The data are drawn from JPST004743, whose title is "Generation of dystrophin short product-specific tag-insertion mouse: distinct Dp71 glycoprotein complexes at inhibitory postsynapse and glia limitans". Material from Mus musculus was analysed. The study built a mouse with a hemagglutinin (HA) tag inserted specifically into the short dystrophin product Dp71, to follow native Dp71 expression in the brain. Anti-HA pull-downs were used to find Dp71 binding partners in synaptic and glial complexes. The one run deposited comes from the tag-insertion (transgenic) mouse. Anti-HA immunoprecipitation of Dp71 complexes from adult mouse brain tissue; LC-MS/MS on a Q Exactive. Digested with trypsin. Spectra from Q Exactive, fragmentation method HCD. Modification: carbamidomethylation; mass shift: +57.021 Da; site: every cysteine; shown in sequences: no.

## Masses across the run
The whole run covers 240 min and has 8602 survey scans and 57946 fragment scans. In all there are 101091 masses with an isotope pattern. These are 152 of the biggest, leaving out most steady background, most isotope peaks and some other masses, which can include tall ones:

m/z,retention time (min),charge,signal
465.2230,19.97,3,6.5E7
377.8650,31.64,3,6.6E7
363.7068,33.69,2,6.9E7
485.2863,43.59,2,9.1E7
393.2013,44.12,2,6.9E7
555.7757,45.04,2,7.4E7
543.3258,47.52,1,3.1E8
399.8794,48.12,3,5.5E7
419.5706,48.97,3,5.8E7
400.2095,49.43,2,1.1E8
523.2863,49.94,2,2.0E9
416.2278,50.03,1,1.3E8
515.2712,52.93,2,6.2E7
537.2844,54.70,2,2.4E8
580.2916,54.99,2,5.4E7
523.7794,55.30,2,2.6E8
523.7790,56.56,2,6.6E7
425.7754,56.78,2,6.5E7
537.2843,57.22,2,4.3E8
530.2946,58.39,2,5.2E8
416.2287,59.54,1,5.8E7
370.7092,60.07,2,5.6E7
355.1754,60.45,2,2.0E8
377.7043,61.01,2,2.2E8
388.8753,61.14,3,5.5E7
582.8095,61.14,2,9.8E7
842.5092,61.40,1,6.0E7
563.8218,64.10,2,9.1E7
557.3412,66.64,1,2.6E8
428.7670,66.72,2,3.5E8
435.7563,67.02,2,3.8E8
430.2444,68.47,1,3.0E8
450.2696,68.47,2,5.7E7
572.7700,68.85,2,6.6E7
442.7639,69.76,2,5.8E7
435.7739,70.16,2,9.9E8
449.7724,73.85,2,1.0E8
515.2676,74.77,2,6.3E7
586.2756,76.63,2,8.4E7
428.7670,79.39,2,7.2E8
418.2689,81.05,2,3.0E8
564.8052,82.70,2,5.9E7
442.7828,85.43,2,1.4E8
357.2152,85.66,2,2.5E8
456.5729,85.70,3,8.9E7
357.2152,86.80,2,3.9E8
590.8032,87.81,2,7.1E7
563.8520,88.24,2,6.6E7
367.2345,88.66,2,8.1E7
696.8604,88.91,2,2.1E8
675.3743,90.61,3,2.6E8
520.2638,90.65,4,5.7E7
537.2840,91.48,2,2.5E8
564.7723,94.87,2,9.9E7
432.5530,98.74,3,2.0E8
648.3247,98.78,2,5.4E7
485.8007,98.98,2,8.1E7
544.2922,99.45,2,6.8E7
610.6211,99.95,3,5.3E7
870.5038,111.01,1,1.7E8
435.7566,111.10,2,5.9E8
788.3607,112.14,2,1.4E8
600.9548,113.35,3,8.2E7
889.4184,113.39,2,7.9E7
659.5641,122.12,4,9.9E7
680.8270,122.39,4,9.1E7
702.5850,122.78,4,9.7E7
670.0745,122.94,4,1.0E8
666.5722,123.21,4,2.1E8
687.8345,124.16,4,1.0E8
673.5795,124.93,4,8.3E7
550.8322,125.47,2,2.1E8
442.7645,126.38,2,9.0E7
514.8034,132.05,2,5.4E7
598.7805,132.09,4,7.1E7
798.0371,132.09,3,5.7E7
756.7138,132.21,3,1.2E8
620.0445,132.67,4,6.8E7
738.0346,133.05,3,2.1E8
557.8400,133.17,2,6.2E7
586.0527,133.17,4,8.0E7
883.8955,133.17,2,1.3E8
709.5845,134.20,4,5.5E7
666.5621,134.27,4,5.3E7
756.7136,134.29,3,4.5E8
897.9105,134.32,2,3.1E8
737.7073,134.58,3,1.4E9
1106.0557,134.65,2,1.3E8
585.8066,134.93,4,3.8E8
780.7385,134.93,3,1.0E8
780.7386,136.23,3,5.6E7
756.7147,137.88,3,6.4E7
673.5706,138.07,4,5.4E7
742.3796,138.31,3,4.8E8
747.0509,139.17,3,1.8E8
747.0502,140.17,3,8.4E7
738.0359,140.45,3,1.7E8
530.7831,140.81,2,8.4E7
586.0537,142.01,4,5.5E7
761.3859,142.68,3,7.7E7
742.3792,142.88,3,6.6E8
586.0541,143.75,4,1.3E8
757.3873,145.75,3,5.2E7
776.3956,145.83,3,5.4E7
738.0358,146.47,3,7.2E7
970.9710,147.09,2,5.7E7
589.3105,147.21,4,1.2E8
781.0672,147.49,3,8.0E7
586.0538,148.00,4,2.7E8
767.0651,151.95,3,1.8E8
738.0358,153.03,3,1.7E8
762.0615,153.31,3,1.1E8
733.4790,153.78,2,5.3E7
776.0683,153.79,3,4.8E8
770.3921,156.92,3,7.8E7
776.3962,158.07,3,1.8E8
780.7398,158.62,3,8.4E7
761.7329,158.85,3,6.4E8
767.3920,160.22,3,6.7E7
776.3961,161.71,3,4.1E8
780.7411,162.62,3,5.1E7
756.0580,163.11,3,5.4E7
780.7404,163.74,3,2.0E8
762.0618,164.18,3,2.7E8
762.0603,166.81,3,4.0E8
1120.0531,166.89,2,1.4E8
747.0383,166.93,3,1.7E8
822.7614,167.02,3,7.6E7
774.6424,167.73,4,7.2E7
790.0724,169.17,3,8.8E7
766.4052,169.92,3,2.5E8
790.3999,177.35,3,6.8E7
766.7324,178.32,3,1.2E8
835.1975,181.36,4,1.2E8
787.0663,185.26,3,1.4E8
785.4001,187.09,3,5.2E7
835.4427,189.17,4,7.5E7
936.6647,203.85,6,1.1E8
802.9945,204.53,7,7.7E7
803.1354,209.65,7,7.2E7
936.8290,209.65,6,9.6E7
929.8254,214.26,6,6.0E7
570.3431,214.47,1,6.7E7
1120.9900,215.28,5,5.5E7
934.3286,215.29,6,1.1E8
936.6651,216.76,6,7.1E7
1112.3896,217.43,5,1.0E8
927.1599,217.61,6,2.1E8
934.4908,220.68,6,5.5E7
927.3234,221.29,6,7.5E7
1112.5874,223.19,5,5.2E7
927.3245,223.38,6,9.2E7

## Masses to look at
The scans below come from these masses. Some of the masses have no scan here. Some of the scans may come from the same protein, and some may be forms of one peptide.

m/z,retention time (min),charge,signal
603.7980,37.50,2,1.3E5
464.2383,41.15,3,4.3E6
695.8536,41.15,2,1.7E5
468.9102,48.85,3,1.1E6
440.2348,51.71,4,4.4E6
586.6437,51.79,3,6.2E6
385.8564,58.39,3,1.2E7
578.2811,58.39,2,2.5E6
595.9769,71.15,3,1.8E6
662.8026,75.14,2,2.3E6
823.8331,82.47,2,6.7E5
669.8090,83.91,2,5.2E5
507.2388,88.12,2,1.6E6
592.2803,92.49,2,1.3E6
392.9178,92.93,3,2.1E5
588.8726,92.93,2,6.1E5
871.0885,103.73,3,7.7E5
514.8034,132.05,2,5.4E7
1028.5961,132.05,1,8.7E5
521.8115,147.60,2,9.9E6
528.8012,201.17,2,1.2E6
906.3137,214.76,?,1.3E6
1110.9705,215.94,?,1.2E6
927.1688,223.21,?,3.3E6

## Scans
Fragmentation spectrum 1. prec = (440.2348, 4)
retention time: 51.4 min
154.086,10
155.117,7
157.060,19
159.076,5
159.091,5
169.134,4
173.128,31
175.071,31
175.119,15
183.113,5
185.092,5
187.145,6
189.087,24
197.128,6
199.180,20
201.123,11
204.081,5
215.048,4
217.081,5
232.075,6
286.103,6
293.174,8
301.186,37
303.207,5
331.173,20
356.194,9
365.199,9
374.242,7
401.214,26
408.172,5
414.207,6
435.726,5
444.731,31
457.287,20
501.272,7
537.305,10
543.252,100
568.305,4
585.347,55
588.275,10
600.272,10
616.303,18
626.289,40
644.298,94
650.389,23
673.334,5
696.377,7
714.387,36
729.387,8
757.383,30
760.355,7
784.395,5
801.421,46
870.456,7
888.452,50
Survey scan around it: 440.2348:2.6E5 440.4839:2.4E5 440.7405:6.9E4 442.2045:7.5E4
Labelled peaks:
y3: 301.186
y4: 457.287
y5: 585.347
y5(2+): 293.174
y6: 714.387
y7: 801.421
y7(2+): 401.214
y8: 888.452
y8(2+): 444.731
y9(2+): 501.272
b2: 175.071
b3: 331.173
b5: 543.252
b6: 644.298
b7: 757.383
y6-18: 696.377
y7-17: 784.395
b2-18: 157.060
b6-18: 626.289
a6: 616.303
a7: 729.387
precursor-18(4+): 435.726
int LS-28: 173.128
int LS-18: 183.113
int DT-28: 189.087
int LS: 201.123
int DT: 217.081
int EQR: 414.207
Candidate sequences:
1. SSRPDTLLSSEQRPGK, secure

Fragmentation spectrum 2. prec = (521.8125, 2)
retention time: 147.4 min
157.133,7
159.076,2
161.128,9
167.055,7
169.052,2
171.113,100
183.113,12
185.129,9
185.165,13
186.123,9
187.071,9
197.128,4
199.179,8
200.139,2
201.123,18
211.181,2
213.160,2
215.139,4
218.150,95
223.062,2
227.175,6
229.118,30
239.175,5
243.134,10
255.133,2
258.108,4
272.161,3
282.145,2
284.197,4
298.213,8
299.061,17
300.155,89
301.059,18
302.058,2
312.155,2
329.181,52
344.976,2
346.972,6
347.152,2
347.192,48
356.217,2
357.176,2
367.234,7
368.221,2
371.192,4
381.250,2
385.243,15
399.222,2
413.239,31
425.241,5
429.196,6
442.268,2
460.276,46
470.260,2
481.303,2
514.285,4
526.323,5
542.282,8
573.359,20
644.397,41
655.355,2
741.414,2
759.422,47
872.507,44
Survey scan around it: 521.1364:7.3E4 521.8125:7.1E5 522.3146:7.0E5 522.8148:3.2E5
Labelled peaks: nothing assigned
Candidate sequences: no peptide assigned

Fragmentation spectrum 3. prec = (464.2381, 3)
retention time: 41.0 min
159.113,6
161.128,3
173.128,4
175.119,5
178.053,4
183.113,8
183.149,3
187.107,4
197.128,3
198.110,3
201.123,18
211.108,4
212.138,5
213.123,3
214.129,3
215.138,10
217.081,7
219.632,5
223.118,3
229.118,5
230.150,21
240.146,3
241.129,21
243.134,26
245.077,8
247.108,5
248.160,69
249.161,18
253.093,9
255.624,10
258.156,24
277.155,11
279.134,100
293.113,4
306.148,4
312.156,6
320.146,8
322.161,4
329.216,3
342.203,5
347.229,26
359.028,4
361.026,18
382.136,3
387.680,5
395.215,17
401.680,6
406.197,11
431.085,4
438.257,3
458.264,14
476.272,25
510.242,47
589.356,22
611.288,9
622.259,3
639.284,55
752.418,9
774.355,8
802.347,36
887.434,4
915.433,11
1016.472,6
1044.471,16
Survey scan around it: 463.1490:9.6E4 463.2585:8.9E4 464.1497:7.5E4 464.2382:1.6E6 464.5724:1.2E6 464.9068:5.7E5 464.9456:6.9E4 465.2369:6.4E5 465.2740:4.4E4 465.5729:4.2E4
Labelled peaks:
y2: 248.160
y3: 347.229
y4: 476.272
y5: 589.356
y6: 752.418
b2: 258.156
b3: 395.215
b3(2+): 198.110
b4: 510.242
b4(2+): 255.624
b5: 639.284
b5(2+): 320.146
b6: 802.347
b6(2+): 401.680
b7: 915.433
b8: 1044.471
y2-18: 230.150
y3-18: 329.216
y4-18: 458.264
b2-18: 240.146
b2-17: 241.129
b4-17(2+): 247.108
b5-17: 622.259
a5: 611.288
a6: 774.355
a7: 887.434
a8: 1016.472
int VT-28: 173.128
int VT-18: 183.113
int VT: 201.123
int EV-18: 211.108
int LE-28: 215.138
int DE-28: 217.081
int EV: 229.118
int LE: 243.134
int DE: 245.077
int YL-28: 249.161
int HD: 253.093
int YL: 277.155
int EY: 293.113
int LEV: 342.203
int HDE: 382.136
int EYL: 406.197
Candidate sequences:
1. TRHDEYLEVTK, secure

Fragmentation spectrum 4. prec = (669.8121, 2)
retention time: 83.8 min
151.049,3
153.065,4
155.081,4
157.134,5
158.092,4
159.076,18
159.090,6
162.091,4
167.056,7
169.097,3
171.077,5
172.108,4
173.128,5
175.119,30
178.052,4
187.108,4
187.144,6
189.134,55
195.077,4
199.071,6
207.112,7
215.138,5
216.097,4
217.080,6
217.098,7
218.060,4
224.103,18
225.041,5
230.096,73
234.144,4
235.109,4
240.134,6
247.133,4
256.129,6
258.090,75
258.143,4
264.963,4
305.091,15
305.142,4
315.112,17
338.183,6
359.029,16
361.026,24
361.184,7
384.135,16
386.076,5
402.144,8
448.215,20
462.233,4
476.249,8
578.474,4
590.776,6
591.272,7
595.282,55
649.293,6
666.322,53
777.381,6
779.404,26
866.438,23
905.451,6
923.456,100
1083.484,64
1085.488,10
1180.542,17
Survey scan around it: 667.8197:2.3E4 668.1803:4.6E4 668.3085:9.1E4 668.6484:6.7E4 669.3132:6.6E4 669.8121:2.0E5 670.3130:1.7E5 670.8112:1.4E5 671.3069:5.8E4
Labelled peaks:
y1: 175.119
y3: 361.184
y4: 448.215
y5: 595.282
y6: 666.322
y7: 779.404
y8: 866.438
y9: 923.456
y9(2+): 462.233
y10: 1083.484
y11: 1180.542
y11(2+): 590.776
b2: 159.076
b3: 256.129
y1-17: 158.092
y6-17: 649.293
y9-18: 905.451
int AP: 169.097
int FS-28: 207.112
int FS-18: 217.098
int CG: 218.060
int PC-28: 230.096
int FS: 235.109
int GSL-18: 240.134
int PC: 258.090
int GSL: 258.143
int CGS: 305.091
int PCG: 315.112
int PCGS: 402.144
y11(2+) 13C: 591.272
Candidate sequences:
1. SAPCGSLAFSGD(+14.02)R, uncertain
2. SAPCGSLAFSGDR(+14.02), uncertain

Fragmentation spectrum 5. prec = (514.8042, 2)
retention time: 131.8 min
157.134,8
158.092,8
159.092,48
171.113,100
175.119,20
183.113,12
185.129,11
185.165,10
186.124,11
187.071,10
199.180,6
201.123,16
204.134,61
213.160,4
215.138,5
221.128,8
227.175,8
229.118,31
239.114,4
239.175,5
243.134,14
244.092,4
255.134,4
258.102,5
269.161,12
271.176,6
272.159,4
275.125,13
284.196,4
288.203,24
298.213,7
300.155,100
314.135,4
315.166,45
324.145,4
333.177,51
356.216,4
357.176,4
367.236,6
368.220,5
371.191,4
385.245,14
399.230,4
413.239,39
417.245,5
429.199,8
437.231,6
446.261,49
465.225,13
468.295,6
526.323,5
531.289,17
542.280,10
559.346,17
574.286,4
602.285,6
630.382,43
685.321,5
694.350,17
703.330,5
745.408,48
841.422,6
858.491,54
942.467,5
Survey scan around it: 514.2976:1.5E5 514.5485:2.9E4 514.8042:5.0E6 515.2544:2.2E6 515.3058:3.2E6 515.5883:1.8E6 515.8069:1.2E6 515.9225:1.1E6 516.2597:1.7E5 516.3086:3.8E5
Labelled peaks:
y2: 204.134
y3: 333.177
y4: 446.261
y5: 559.346
y6: 630.382
y7: 745.408
y8: 858.491
b2: 171.113
b3: 284.196
y2-18: 186.124
y3-18: 315.166
int AL-28: 157.134
int AL: 185.129
int VL-28: 185.165
int DA: 187.071
int LL-28: 199.180
int LD-28: 201.123
int VL: 213.160
int LE-28: 215.138
int LL: 227.175
int LD: 229.118
int LE: 243.134
int ALL: 298.213
int LDA: 300.155
int LLE: 356.216
int LDAL: 413.239
Candidate sequences:
1. AVLDALLEGK, secure

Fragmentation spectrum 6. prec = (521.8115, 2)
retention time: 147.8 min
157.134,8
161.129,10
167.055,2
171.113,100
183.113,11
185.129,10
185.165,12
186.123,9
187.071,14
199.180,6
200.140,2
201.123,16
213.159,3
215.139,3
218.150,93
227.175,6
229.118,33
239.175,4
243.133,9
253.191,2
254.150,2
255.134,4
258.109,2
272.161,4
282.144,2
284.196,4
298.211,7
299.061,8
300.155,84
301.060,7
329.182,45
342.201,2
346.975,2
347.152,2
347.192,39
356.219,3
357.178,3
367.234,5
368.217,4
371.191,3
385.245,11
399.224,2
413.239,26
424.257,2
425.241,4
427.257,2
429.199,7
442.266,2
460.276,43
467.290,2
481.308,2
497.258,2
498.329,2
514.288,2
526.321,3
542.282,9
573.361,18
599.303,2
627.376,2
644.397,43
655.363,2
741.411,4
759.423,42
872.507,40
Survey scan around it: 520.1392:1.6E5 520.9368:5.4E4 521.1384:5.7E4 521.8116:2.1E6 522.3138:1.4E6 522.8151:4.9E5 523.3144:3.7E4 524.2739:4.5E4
Labelled peaks: nothing assigned
Candidate sequences: no confident match

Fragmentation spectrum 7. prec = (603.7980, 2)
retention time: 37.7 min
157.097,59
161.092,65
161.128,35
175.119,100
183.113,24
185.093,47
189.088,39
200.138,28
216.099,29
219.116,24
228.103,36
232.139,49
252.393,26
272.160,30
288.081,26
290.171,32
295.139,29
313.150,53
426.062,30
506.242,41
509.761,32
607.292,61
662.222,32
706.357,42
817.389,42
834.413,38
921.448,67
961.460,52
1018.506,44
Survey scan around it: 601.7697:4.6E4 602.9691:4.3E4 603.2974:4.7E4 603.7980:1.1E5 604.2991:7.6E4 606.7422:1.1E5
Labelled peaks:
y2: 290.171
y4: 506.242
y5: 607.292
y6: 706.357
y7: 834.413
y8: 921.448
y9: 1018.506
y9(2+): 509.761
b2: 189.088
y2-18: 272.160
y5-18(2+): 295.139
y7-17: 817.389
a2: 161.092
int PS-28: 157.097
int PS: 185.093
int SQ: 216.099
int PSQ: 313.150
Candidate sequences:
1. STPSQVTSEE(+14.02)K, uncertain
2. STPSQVTSEEK(+14.02), uncertain

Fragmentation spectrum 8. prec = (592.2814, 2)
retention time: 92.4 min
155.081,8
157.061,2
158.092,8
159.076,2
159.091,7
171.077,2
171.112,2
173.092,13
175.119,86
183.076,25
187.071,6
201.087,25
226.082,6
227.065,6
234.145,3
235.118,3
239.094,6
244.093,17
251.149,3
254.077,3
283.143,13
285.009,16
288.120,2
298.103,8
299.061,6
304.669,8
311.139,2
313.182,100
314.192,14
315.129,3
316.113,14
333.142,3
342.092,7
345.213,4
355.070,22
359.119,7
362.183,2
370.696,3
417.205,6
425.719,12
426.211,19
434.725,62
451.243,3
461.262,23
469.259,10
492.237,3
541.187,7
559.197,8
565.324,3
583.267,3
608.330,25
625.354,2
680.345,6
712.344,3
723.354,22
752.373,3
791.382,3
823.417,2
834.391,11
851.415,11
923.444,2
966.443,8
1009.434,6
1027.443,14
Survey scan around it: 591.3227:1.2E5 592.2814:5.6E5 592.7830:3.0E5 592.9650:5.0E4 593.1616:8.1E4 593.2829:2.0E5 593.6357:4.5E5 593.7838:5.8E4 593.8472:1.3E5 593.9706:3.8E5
Labelled peaks:
y1: 175.119
y4: 625.354
y4(2+): 313.182
y5(2+): 370.696
y6(2+): 434.725
y7(2+): 492.237
b2: 201.087
b3: 316.113
b5: 559.197
b8: 1009.434
y1-17: 158.092
y2-17: 314.192
y3-17: 461.262
y4-17: 608.330
y4-17(2+): 304.669
y5-17: 723.354
y5-17(2+): 362.183
y6-17: 851.415
y6-18(2+): 425.719
y6-17(2+): 426.211
y7-17: 966.443
b2-18: 183.076
b3-18: 298.103
b5-18: 541.187
a2: 173.092
a3: 288.120
precursor-18(2+): 583.267
int AD-28: 159.076
int AD: 187.071
int DQ: 244.093
int ADQ: 315.129
int DQD: 359.119
int FFR: 451.243
Candidate sequences:
1. (+27.99)-TADQDFFRR, probable

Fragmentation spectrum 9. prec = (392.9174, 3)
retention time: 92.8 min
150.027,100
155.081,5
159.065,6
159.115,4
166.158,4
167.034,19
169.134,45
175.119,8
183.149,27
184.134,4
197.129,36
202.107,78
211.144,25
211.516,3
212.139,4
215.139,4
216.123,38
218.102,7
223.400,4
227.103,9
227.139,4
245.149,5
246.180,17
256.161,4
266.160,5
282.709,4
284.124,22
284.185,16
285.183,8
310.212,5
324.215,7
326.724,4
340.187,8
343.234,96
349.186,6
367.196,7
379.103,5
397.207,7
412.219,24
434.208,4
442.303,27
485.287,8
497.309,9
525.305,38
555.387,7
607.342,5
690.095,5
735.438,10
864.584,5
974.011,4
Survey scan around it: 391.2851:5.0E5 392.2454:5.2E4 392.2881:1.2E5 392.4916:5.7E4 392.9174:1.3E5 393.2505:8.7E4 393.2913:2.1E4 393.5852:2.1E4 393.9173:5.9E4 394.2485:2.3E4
Labelled peaks:
y2: 246.180
y3: 343.234
y4: 442.303
y5: 555.387
y6(2+): 326.724
b4: 412.219
b5: 525.305
b7: 735.438
a5: 497.309
int GPE: 284.124
int PLV: 310.212
int PEL: 340.187
int GPEL: 397.207
Candidate sequences:
1. KGPELPLVPVK, secure

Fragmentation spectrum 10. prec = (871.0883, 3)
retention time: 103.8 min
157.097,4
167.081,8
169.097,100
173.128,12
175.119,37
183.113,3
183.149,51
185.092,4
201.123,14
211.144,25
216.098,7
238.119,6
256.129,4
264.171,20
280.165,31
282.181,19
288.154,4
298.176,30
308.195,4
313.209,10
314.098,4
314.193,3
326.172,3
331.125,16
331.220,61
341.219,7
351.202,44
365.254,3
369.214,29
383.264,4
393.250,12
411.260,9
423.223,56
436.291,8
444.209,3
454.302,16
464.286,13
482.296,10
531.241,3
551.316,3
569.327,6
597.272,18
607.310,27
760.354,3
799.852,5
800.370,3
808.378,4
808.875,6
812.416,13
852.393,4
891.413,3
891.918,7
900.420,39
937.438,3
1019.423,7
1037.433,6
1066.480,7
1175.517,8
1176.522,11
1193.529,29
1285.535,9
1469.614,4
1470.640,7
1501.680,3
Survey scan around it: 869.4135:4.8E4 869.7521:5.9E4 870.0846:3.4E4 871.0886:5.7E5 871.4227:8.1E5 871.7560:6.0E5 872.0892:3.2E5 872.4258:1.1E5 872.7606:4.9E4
Labelled peaks:
y1: 175.119
y2: 331.220
y6: 760.354
y11: 1193.529
y11(2+): 597.272
y15(2+): 808.378
y17(2+): 900.420
b2: 169.097
b3: 282.181
b4: 369.214
b5: 482.296
b6: 569.327
b8: 812.416
y2-18: 313.209
y2-17: 314.193
y11-18: 1175.517
y14-17: 1501.680
y17-18(2+): 891.413
b3-18: 264.171
b4-18: 351.202
b5-18: 464.286
b6-18: 551.316
a4: 341.219
a5: 454.302
int PS-28: 157.097
int PS-18: 167.081
int IS-28: 173.128
int IS-18: 183.113
int PI-28: 183.149
int PS: 185.092
int IS: 201.123
int PI: 211.144
int SQ: 216.098
int PIS-18: 280.165
int SLS: 288.154
int PIS: 298.176
int PPL: 308.195
int PLN(+0.98): 326.172
int SQD: 331.125
int PISL: 411.260
int PPLN(+0.98): 423.223
int LSQD: 444.209
int PSPPLN(+0.98): 607.310
y15(2+) 13C: 808.875
Candidate sequences:
1. APISLSQDPSPPLN(+0.98)GSTTSCGPDRR, probable

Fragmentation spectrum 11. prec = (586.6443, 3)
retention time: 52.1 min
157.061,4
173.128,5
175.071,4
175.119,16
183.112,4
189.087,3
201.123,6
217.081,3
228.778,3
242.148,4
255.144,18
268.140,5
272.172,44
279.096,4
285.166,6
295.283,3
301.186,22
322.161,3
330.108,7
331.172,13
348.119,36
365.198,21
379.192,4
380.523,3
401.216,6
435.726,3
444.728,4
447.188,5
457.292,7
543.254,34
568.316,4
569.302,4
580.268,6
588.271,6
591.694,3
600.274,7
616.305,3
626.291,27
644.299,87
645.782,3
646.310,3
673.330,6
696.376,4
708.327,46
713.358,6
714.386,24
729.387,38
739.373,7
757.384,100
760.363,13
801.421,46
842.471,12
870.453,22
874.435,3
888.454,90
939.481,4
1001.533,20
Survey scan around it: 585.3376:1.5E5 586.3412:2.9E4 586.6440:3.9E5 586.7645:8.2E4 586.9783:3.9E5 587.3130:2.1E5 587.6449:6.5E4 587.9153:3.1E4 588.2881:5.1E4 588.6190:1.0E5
Same neutral mass as scan 1, at another charge. Recurring here: scan 1's b7, y3, y4, y6, y7, y7(2+), y8 and y8(2+).
Labelled peaks:
y3: 301.186
y4: 457.292
y6: 714.386
y7: 801.421
y7(2+): 401.216
y8: 888.454
y8(2+): 444.728
y9: 1001.533
b2: 175.071
b3: 331.172
b5: 543.254
b6: 644.299
b7: 757.384
b7(2+): 379.192
b8: 870.453
y5-17: 568.316
y6-18: 696.376
y8-18(2+): 435.726
b2-18: 157.061
b6-18: 626.291
b7-18: 739.373
b9-18: 939.481
a6: 616.305
a7: 729.387
a8: 842.471
int LS-28: 173.128
int LS-18: 183.112
int DT-28: 189.087
int LS: 201.123
int DT: 217.081
int QR: 285.166
Candidate sequences:
1. SSRPDTLLSSEQRPGK, secure

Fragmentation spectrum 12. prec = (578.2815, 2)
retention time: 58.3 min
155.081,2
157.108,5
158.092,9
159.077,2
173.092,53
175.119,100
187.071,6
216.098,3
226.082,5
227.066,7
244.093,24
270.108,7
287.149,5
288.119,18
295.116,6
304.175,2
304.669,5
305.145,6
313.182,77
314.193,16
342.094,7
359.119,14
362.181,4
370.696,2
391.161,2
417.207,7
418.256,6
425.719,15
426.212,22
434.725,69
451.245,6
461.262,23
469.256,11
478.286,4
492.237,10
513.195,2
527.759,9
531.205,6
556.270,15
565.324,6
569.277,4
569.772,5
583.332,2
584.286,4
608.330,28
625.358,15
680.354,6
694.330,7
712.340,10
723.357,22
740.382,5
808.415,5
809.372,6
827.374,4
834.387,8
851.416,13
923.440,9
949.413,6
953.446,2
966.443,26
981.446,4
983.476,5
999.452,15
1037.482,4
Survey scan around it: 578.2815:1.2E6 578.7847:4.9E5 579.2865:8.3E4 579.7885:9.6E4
Compared with scan 8, this peptide measures about 28.00 Da lighter. Recurring here: scan 8's y1, y4, y4(2+), y5(2+), y6(2+) and y7(2+). Moved by the same mass: that scan's b2 to 173.092, b3 to 288.119, b5 to 531.205, b8 to 981.446.
Labelled peaks:
y1: 175.119
y3: 478.286
y4: 625.358
y4(2+): 313.182
y5: 740.382
y5(2+): 370.696
y6(2+): 434.725
y7: 983.476
y7(2+): 492.237
y8(2+): 527.759
b2: 173.092
b3: 288.119
b5: 531.205
b8: 981.446
y1-18: 157.108
y1-17: 158.092
y2-17: 314.193
y3-17: 461.262
y4-17: 608.330
y4-17(2+): 304.669
y5-17: 723.357
y5-17(2+): 362.181
y6-17: 851.416
y6-18(2+): 425.719
y6-17(2+): 426.212
y7-17: 966.443
y8-17: 1037.482
b2-18: 155.081
b3-18: 270.108
b5-18: 513.195
a8: 953.446
precursor-18(2+): 569.277
precursor-17(2+): 569.772
int AD-28: 159.077
int AD: 187.071
int DQ-28: 216.098
int DQ: 244.093
int FR: 304.175
int DQD: 359.119
int QDF: 391.161
int FFR: 451.245
Candidate sequences:
1. TADQDFFRR, secure

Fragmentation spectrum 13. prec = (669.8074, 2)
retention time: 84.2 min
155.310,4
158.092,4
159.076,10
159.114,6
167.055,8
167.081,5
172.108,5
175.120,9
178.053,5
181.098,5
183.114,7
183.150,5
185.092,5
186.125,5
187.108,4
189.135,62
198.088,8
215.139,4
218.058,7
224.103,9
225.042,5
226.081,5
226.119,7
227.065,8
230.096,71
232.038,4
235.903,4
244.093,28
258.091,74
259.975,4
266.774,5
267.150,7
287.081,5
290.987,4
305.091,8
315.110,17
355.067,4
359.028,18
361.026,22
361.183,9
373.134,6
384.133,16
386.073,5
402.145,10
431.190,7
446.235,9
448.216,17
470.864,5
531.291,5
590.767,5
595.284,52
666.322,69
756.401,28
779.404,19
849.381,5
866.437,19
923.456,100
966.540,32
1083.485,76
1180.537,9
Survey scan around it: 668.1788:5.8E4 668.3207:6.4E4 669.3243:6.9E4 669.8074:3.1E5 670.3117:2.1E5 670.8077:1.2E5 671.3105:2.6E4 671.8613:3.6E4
Labelled peaks:
y1: 189.135
y3: 361.183
y4: 448.216
y5: 595.284
y6: 666.322
y7: 779.404
y8: 866.437
y9: 923.456
y10: 1083.485
y11: 1180.537
y11(2+): 590.767
b2: 159.076
y1-17: 172.108
y4-17: 431.190
int CG: 218.058
int PC-28: 230.096
int PC: 258.091
int CGS-18: 287.081
int CGS: 305.091
int PCG: 315.110
int PCGS: 402.145
Candidate sequences:
1. SAPCGSLAFSGDR(+14.02), favoured
2. SAPCGSLAFSGD(+14.02)R, outside chance

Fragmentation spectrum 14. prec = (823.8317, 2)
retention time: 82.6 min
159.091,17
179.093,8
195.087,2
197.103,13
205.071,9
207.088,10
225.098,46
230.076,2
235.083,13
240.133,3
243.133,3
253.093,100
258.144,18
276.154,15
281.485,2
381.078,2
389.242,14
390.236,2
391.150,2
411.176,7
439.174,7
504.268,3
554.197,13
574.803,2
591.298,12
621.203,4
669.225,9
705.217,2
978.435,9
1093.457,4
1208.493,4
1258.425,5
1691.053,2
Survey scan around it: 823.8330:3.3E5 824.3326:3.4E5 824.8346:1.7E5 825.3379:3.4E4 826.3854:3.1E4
Labelled peaks:
y2: 276.154
y3: 389.242
y4: 504.268
y5: 591.298
y9: 978.435
y10: 1093.457
y11: 1208.493
b2: 253.093
b3: 439.174
b4: 554.197
b5: 669.225
b11: 1258.425
y2-18: 258.144
b2-18: 235.083
b11-17(2+): 621.203
a2: 225.098
a3: 411.176
int ND: 230.076
int LE: 243.133
W immonium: 159.091
Candidate sequences:
1. (+27.99)-SHWDDGTNDSDLEK, probable

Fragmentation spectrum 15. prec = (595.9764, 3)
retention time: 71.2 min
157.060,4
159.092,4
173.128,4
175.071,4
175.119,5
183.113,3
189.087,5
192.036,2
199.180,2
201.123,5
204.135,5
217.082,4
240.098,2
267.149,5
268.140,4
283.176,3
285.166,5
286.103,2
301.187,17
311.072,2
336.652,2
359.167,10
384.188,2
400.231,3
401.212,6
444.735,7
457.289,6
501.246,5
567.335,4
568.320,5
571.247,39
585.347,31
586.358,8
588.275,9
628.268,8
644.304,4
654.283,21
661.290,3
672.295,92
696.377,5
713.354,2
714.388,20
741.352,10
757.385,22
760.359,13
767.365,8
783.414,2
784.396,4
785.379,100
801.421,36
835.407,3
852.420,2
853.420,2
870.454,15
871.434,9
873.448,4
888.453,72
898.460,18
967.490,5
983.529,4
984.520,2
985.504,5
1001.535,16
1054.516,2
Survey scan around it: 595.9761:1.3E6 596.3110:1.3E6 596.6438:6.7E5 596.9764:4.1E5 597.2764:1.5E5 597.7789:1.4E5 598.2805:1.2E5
Compared with scan 11, the neutral mass is about 28.00 Da heavier. The peaks in common include scan 11's y3, y4, y6, y7, y7(2+), y8, y8(2+) and y9. Moved by the same mass: that scan's b3 to 359.167, b5 to 571.247, b6 to 672.295, b7 to 785.379, b8 to 898.460.
Labelled peaks:
y2: 204.135
y3: 301.187
y4: 457.289
y5: 585.347
y6: 714.388
y7: 801.421
y7(2+): 401.212
y8: 888.453
y8(2+): 444.735
y9: 1001.535
b3: 359.167
b5: 571.247
b6: 672.295
b6(2+): 336.652
b7: 785.379
b8: 898.460
b9: 985.504
y3-18: 283.176
y5-17: 568.320
y6-18: 696.377
y7-18: 783.414
y7-17: 784.396
y8-17: 871.434
y9-18: 983.529
y9-17: 984.520
b6-18: 654.283
b7-18: 767.365
b7-18(2+): 384.188
b9-18: 967.490
b10-18: 1054.516
a2: 175.071
a6: 644.304
a7: 757.385
int LS-28: 173.128
int LS-18: 183.113
int DT-28: 189.087
int LS: 201.123
int DT: 217.082
int QR: 285.166
Candidate sequences:
1. (+27.99)-SSRPDTLLSSEQRPGK, probable

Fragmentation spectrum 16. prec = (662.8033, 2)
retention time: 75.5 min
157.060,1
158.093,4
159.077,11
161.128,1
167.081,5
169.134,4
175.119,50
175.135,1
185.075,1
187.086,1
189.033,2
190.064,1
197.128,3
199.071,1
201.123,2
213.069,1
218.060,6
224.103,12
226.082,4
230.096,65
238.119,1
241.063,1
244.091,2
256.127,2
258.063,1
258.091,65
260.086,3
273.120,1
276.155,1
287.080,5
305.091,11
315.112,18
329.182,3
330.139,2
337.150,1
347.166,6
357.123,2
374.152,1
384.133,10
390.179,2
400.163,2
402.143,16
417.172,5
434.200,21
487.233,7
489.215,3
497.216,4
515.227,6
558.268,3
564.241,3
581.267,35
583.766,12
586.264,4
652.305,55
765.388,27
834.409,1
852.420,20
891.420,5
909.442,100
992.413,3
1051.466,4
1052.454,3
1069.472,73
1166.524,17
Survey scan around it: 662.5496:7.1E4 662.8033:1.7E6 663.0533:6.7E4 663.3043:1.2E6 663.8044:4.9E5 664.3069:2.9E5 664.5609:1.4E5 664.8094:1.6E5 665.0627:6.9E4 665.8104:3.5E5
Labelled peaks:
y1: 175.119
y3: 347.166
y4: 434.200
y5: 581.267
y6: 652.305
y7: 765.388
y8: 852.420
y9: 909.442
y10: 1069.472
y11: 1166.524
y11(2+): 583.766
b2: 159.077
b3: 256.127
y1-17: 158.093
y2-17: 273.120
y3-17: 330.139
y4-17: 417.172
y5-17: 564.241
y8-18: 834.409
y10-18: 1051.466
y10-17: 1052.454
b3-18: 238.119
int CG-28: 190.064
int SL: 201.123
int CG: 218.060
int PC-28: 230.096
int PC: 258.091
int SGD: 260.086
int CGS-18: 287.080
int CGS: 305.091
int PCG: 315.112
int GSLA: 329.182
int PCGS: 402.143
int PCGSL: 515.227
int PCGSLA: 586.264
Candidate sequences:
1. SAPCGSLAFSGDR, secure

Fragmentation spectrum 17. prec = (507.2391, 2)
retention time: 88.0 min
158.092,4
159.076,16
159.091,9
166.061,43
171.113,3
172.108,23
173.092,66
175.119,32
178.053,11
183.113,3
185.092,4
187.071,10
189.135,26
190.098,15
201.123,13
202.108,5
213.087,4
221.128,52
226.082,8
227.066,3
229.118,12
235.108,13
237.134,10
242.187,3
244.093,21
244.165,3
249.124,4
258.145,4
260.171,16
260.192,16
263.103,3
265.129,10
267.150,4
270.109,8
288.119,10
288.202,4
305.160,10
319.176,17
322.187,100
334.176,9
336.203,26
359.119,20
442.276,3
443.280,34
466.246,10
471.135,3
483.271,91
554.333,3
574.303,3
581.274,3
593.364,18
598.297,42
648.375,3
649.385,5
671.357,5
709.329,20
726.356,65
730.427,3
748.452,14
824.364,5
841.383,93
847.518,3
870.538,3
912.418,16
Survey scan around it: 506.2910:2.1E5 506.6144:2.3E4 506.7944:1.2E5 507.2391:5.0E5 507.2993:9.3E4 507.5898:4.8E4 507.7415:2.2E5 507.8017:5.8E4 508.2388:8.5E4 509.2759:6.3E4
Compared with scan 12, the neutral mass is about 142.08 Da lighter. The peaks in common include that scan's b2 and b3. Shifted by that mass: that scan's y3 to 336.203 (y2 here), y4 to 483.271 (y3 here), y5 to 598.297 (y4 here), y7 to 841.383 (y6 here).
Labelled peaks:
y1: 189.135
y2: 336.203
y3: 483.271
y4: 598.297
y5: 726.356
y6: 841.383
y7: 912.418
b2: 173.092
b3: 288.119
y1-17: 172.108
y2-17: 319.176
y3-17: 466.246
y4-17: 581.274
y5-17: 709.329
y6-17: 824.364
b3-18: 270.109
int AD-28: 159.076
int AD: 187.071
int DF-28: 235.108
int DQ: 244.093
int DF: 263.103
int DQD: 359.119
Candidate sequences:
1. TADQDFFR(+14.02), favoured

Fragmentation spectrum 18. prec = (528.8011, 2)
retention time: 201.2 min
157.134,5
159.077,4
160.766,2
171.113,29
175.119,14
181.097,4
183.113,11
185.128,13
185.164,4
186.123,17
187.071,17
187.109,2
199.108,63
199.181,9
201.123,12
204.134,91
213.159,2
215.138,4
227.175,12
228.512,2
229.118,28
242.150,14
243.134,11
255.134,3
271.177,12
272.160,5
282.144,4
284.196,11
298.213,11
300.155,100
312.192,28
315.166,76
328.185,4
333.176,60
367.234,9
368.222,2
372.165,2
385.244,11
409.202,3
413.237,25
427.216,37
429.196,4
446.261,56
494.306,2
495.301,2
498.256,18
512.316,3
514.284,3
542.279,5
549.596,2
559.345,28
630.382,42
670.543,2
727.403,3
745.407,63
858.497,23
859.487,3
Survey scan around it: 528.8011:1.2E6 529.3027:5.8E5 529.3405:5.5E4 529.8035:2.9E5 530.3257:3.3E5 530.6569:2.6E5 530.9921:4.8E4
Relative to scan 5, this peptide measures about 27.99 Da heavier. Shared peaks include that scan's y2, y3, y4, y5, y6, y7 and y8. Shifted by that mass: scan 5's b2 to 199.108, b3 to 312.192.
Labelled peaks:
y2: 204.134
y3: 333.176
y4: 446.261
y5: 559.345
y6: 630.382
y7: 745.407
y8: 858.497
b2: 199.108
b3: 312.192
b4: 427.216
b5: 498.256
y2-18: 186.123
y2-17: 187.109
y3-18: 315.166
y7-18: 727.403
b2-18: 181.097
a2: 171.113
a3: 284.196
int AL-28: 157.134
int DA-28: 159.077
int AL: 185.128
int VL-28: 185.164
int DA: 187.071
int LL-28: 199.181
int LD-28: 201.123
int VL: 213.159
int LE-28: 215.138
int LL: 227.175
int LD: 229.118
int LE: 243.134
int ALL: 298.213
int LDA: 300.155
int VLD: 328.185
int LDAL: 413.237
Candidate sequences:
1. (+27.99)-AVLDALLEGK, probable

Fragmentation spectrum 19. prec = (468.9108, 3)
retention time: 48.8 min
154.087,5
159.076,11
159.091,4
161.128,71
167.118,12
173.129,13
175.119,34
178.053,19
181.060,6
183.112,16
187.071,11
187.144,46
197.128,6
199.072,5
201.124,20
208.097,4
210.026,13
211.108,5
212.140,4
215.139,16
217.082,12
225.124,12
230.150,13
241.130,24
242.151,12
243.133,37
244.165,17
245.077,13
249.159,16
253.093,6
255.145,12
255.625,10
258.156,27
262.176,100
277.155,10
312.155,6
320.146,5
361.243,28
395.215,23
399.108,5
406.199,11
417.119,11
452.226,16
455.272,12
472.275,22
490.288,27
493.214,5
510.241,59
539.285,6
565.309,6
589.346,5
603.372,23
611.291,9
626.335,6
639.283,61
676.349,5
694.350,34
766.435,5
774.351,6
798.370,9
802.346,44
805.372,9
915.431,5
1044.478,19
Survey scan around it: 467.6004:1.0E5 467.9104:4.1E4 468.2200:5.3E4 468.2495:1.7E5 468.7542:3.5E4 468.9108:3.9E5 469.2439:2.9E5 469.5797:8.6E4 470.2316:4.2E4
Labelled peaks: nothing assigned
Candidate sequences: none found

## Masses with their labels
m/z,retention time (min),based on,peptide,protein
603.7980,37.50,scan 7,STPSQVTSEE(+14.02)K (site uncertain),Map1a
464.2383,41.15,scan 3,TRHDEYLEVTK,Map1a
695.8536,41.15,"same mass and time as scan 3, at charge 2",TRHDEYLEVTK,Map1a
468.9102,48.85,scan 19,unknown,-
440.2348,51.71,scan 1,SSRPDTLLSSEQRPGK,Map1a
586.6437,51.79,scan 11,SSRPDTLLSSEQRPGK,Map1a
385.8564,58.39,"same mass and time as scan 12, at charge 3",TADQDFFRR,Map1a
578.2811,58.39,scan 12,TADQDFFRR,Map1a
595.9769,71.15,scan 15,(+27.99)-SSRPDTLLSSEQRPGK,Map1a
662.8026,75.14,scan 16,SAPCGSLAFSGDR,Map1a
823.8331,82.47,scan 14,(+27.99)-SHWDDGTNDSDLEK,Map1a
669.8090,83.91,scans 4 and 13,SAPCGSLAFSGDR(+14.02) (site uncertain),Map1a
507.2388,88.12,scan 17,TADQDFFR(+14.02) (uncertain),"Map1a, if the peptide is right"
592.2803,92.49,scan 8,(+27.99)-TADQDFFRR,Map1a
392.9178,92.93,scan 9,KGPELPLVPVK,Snrnp40
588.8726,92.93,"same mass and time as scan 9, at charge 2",KGPELPLVPVK,Snrnp40
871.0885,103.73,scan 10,APISLSQDPSPPLN(+0.98)GSTTSCGPDRR,Map1a
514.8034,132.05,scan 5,AVLDALLEGK,Map1a (or a close relative)
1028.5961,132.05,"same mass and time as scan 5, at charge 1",AVLDALLEGK,Map1a (or a close relative)
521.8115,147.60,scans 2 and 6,unknown,-
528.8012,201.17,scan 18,(+27.99)-AVLDALLEGK,Map1a (or a close relative)
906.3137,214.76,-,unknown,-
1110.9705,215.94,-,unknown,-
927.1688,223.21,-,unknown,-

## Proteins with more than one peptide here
- Scans 1, 3, 4, 5, 7, 8, 10, 11, 12, 13, 14, 15, 16 and 18: 8 peptides of Microtubule-associated protein 1A (Map1a, Q9QYR6). These scans cover residues 2039-2063, 2073-2086, 2162-2174, 2186-2196, 2378-2393, 2623-2633, 2679-2687 and 2708-2717 of its 2776 residues. 1 of the peptides could also come from a close relative. Scan 17 may belong here too.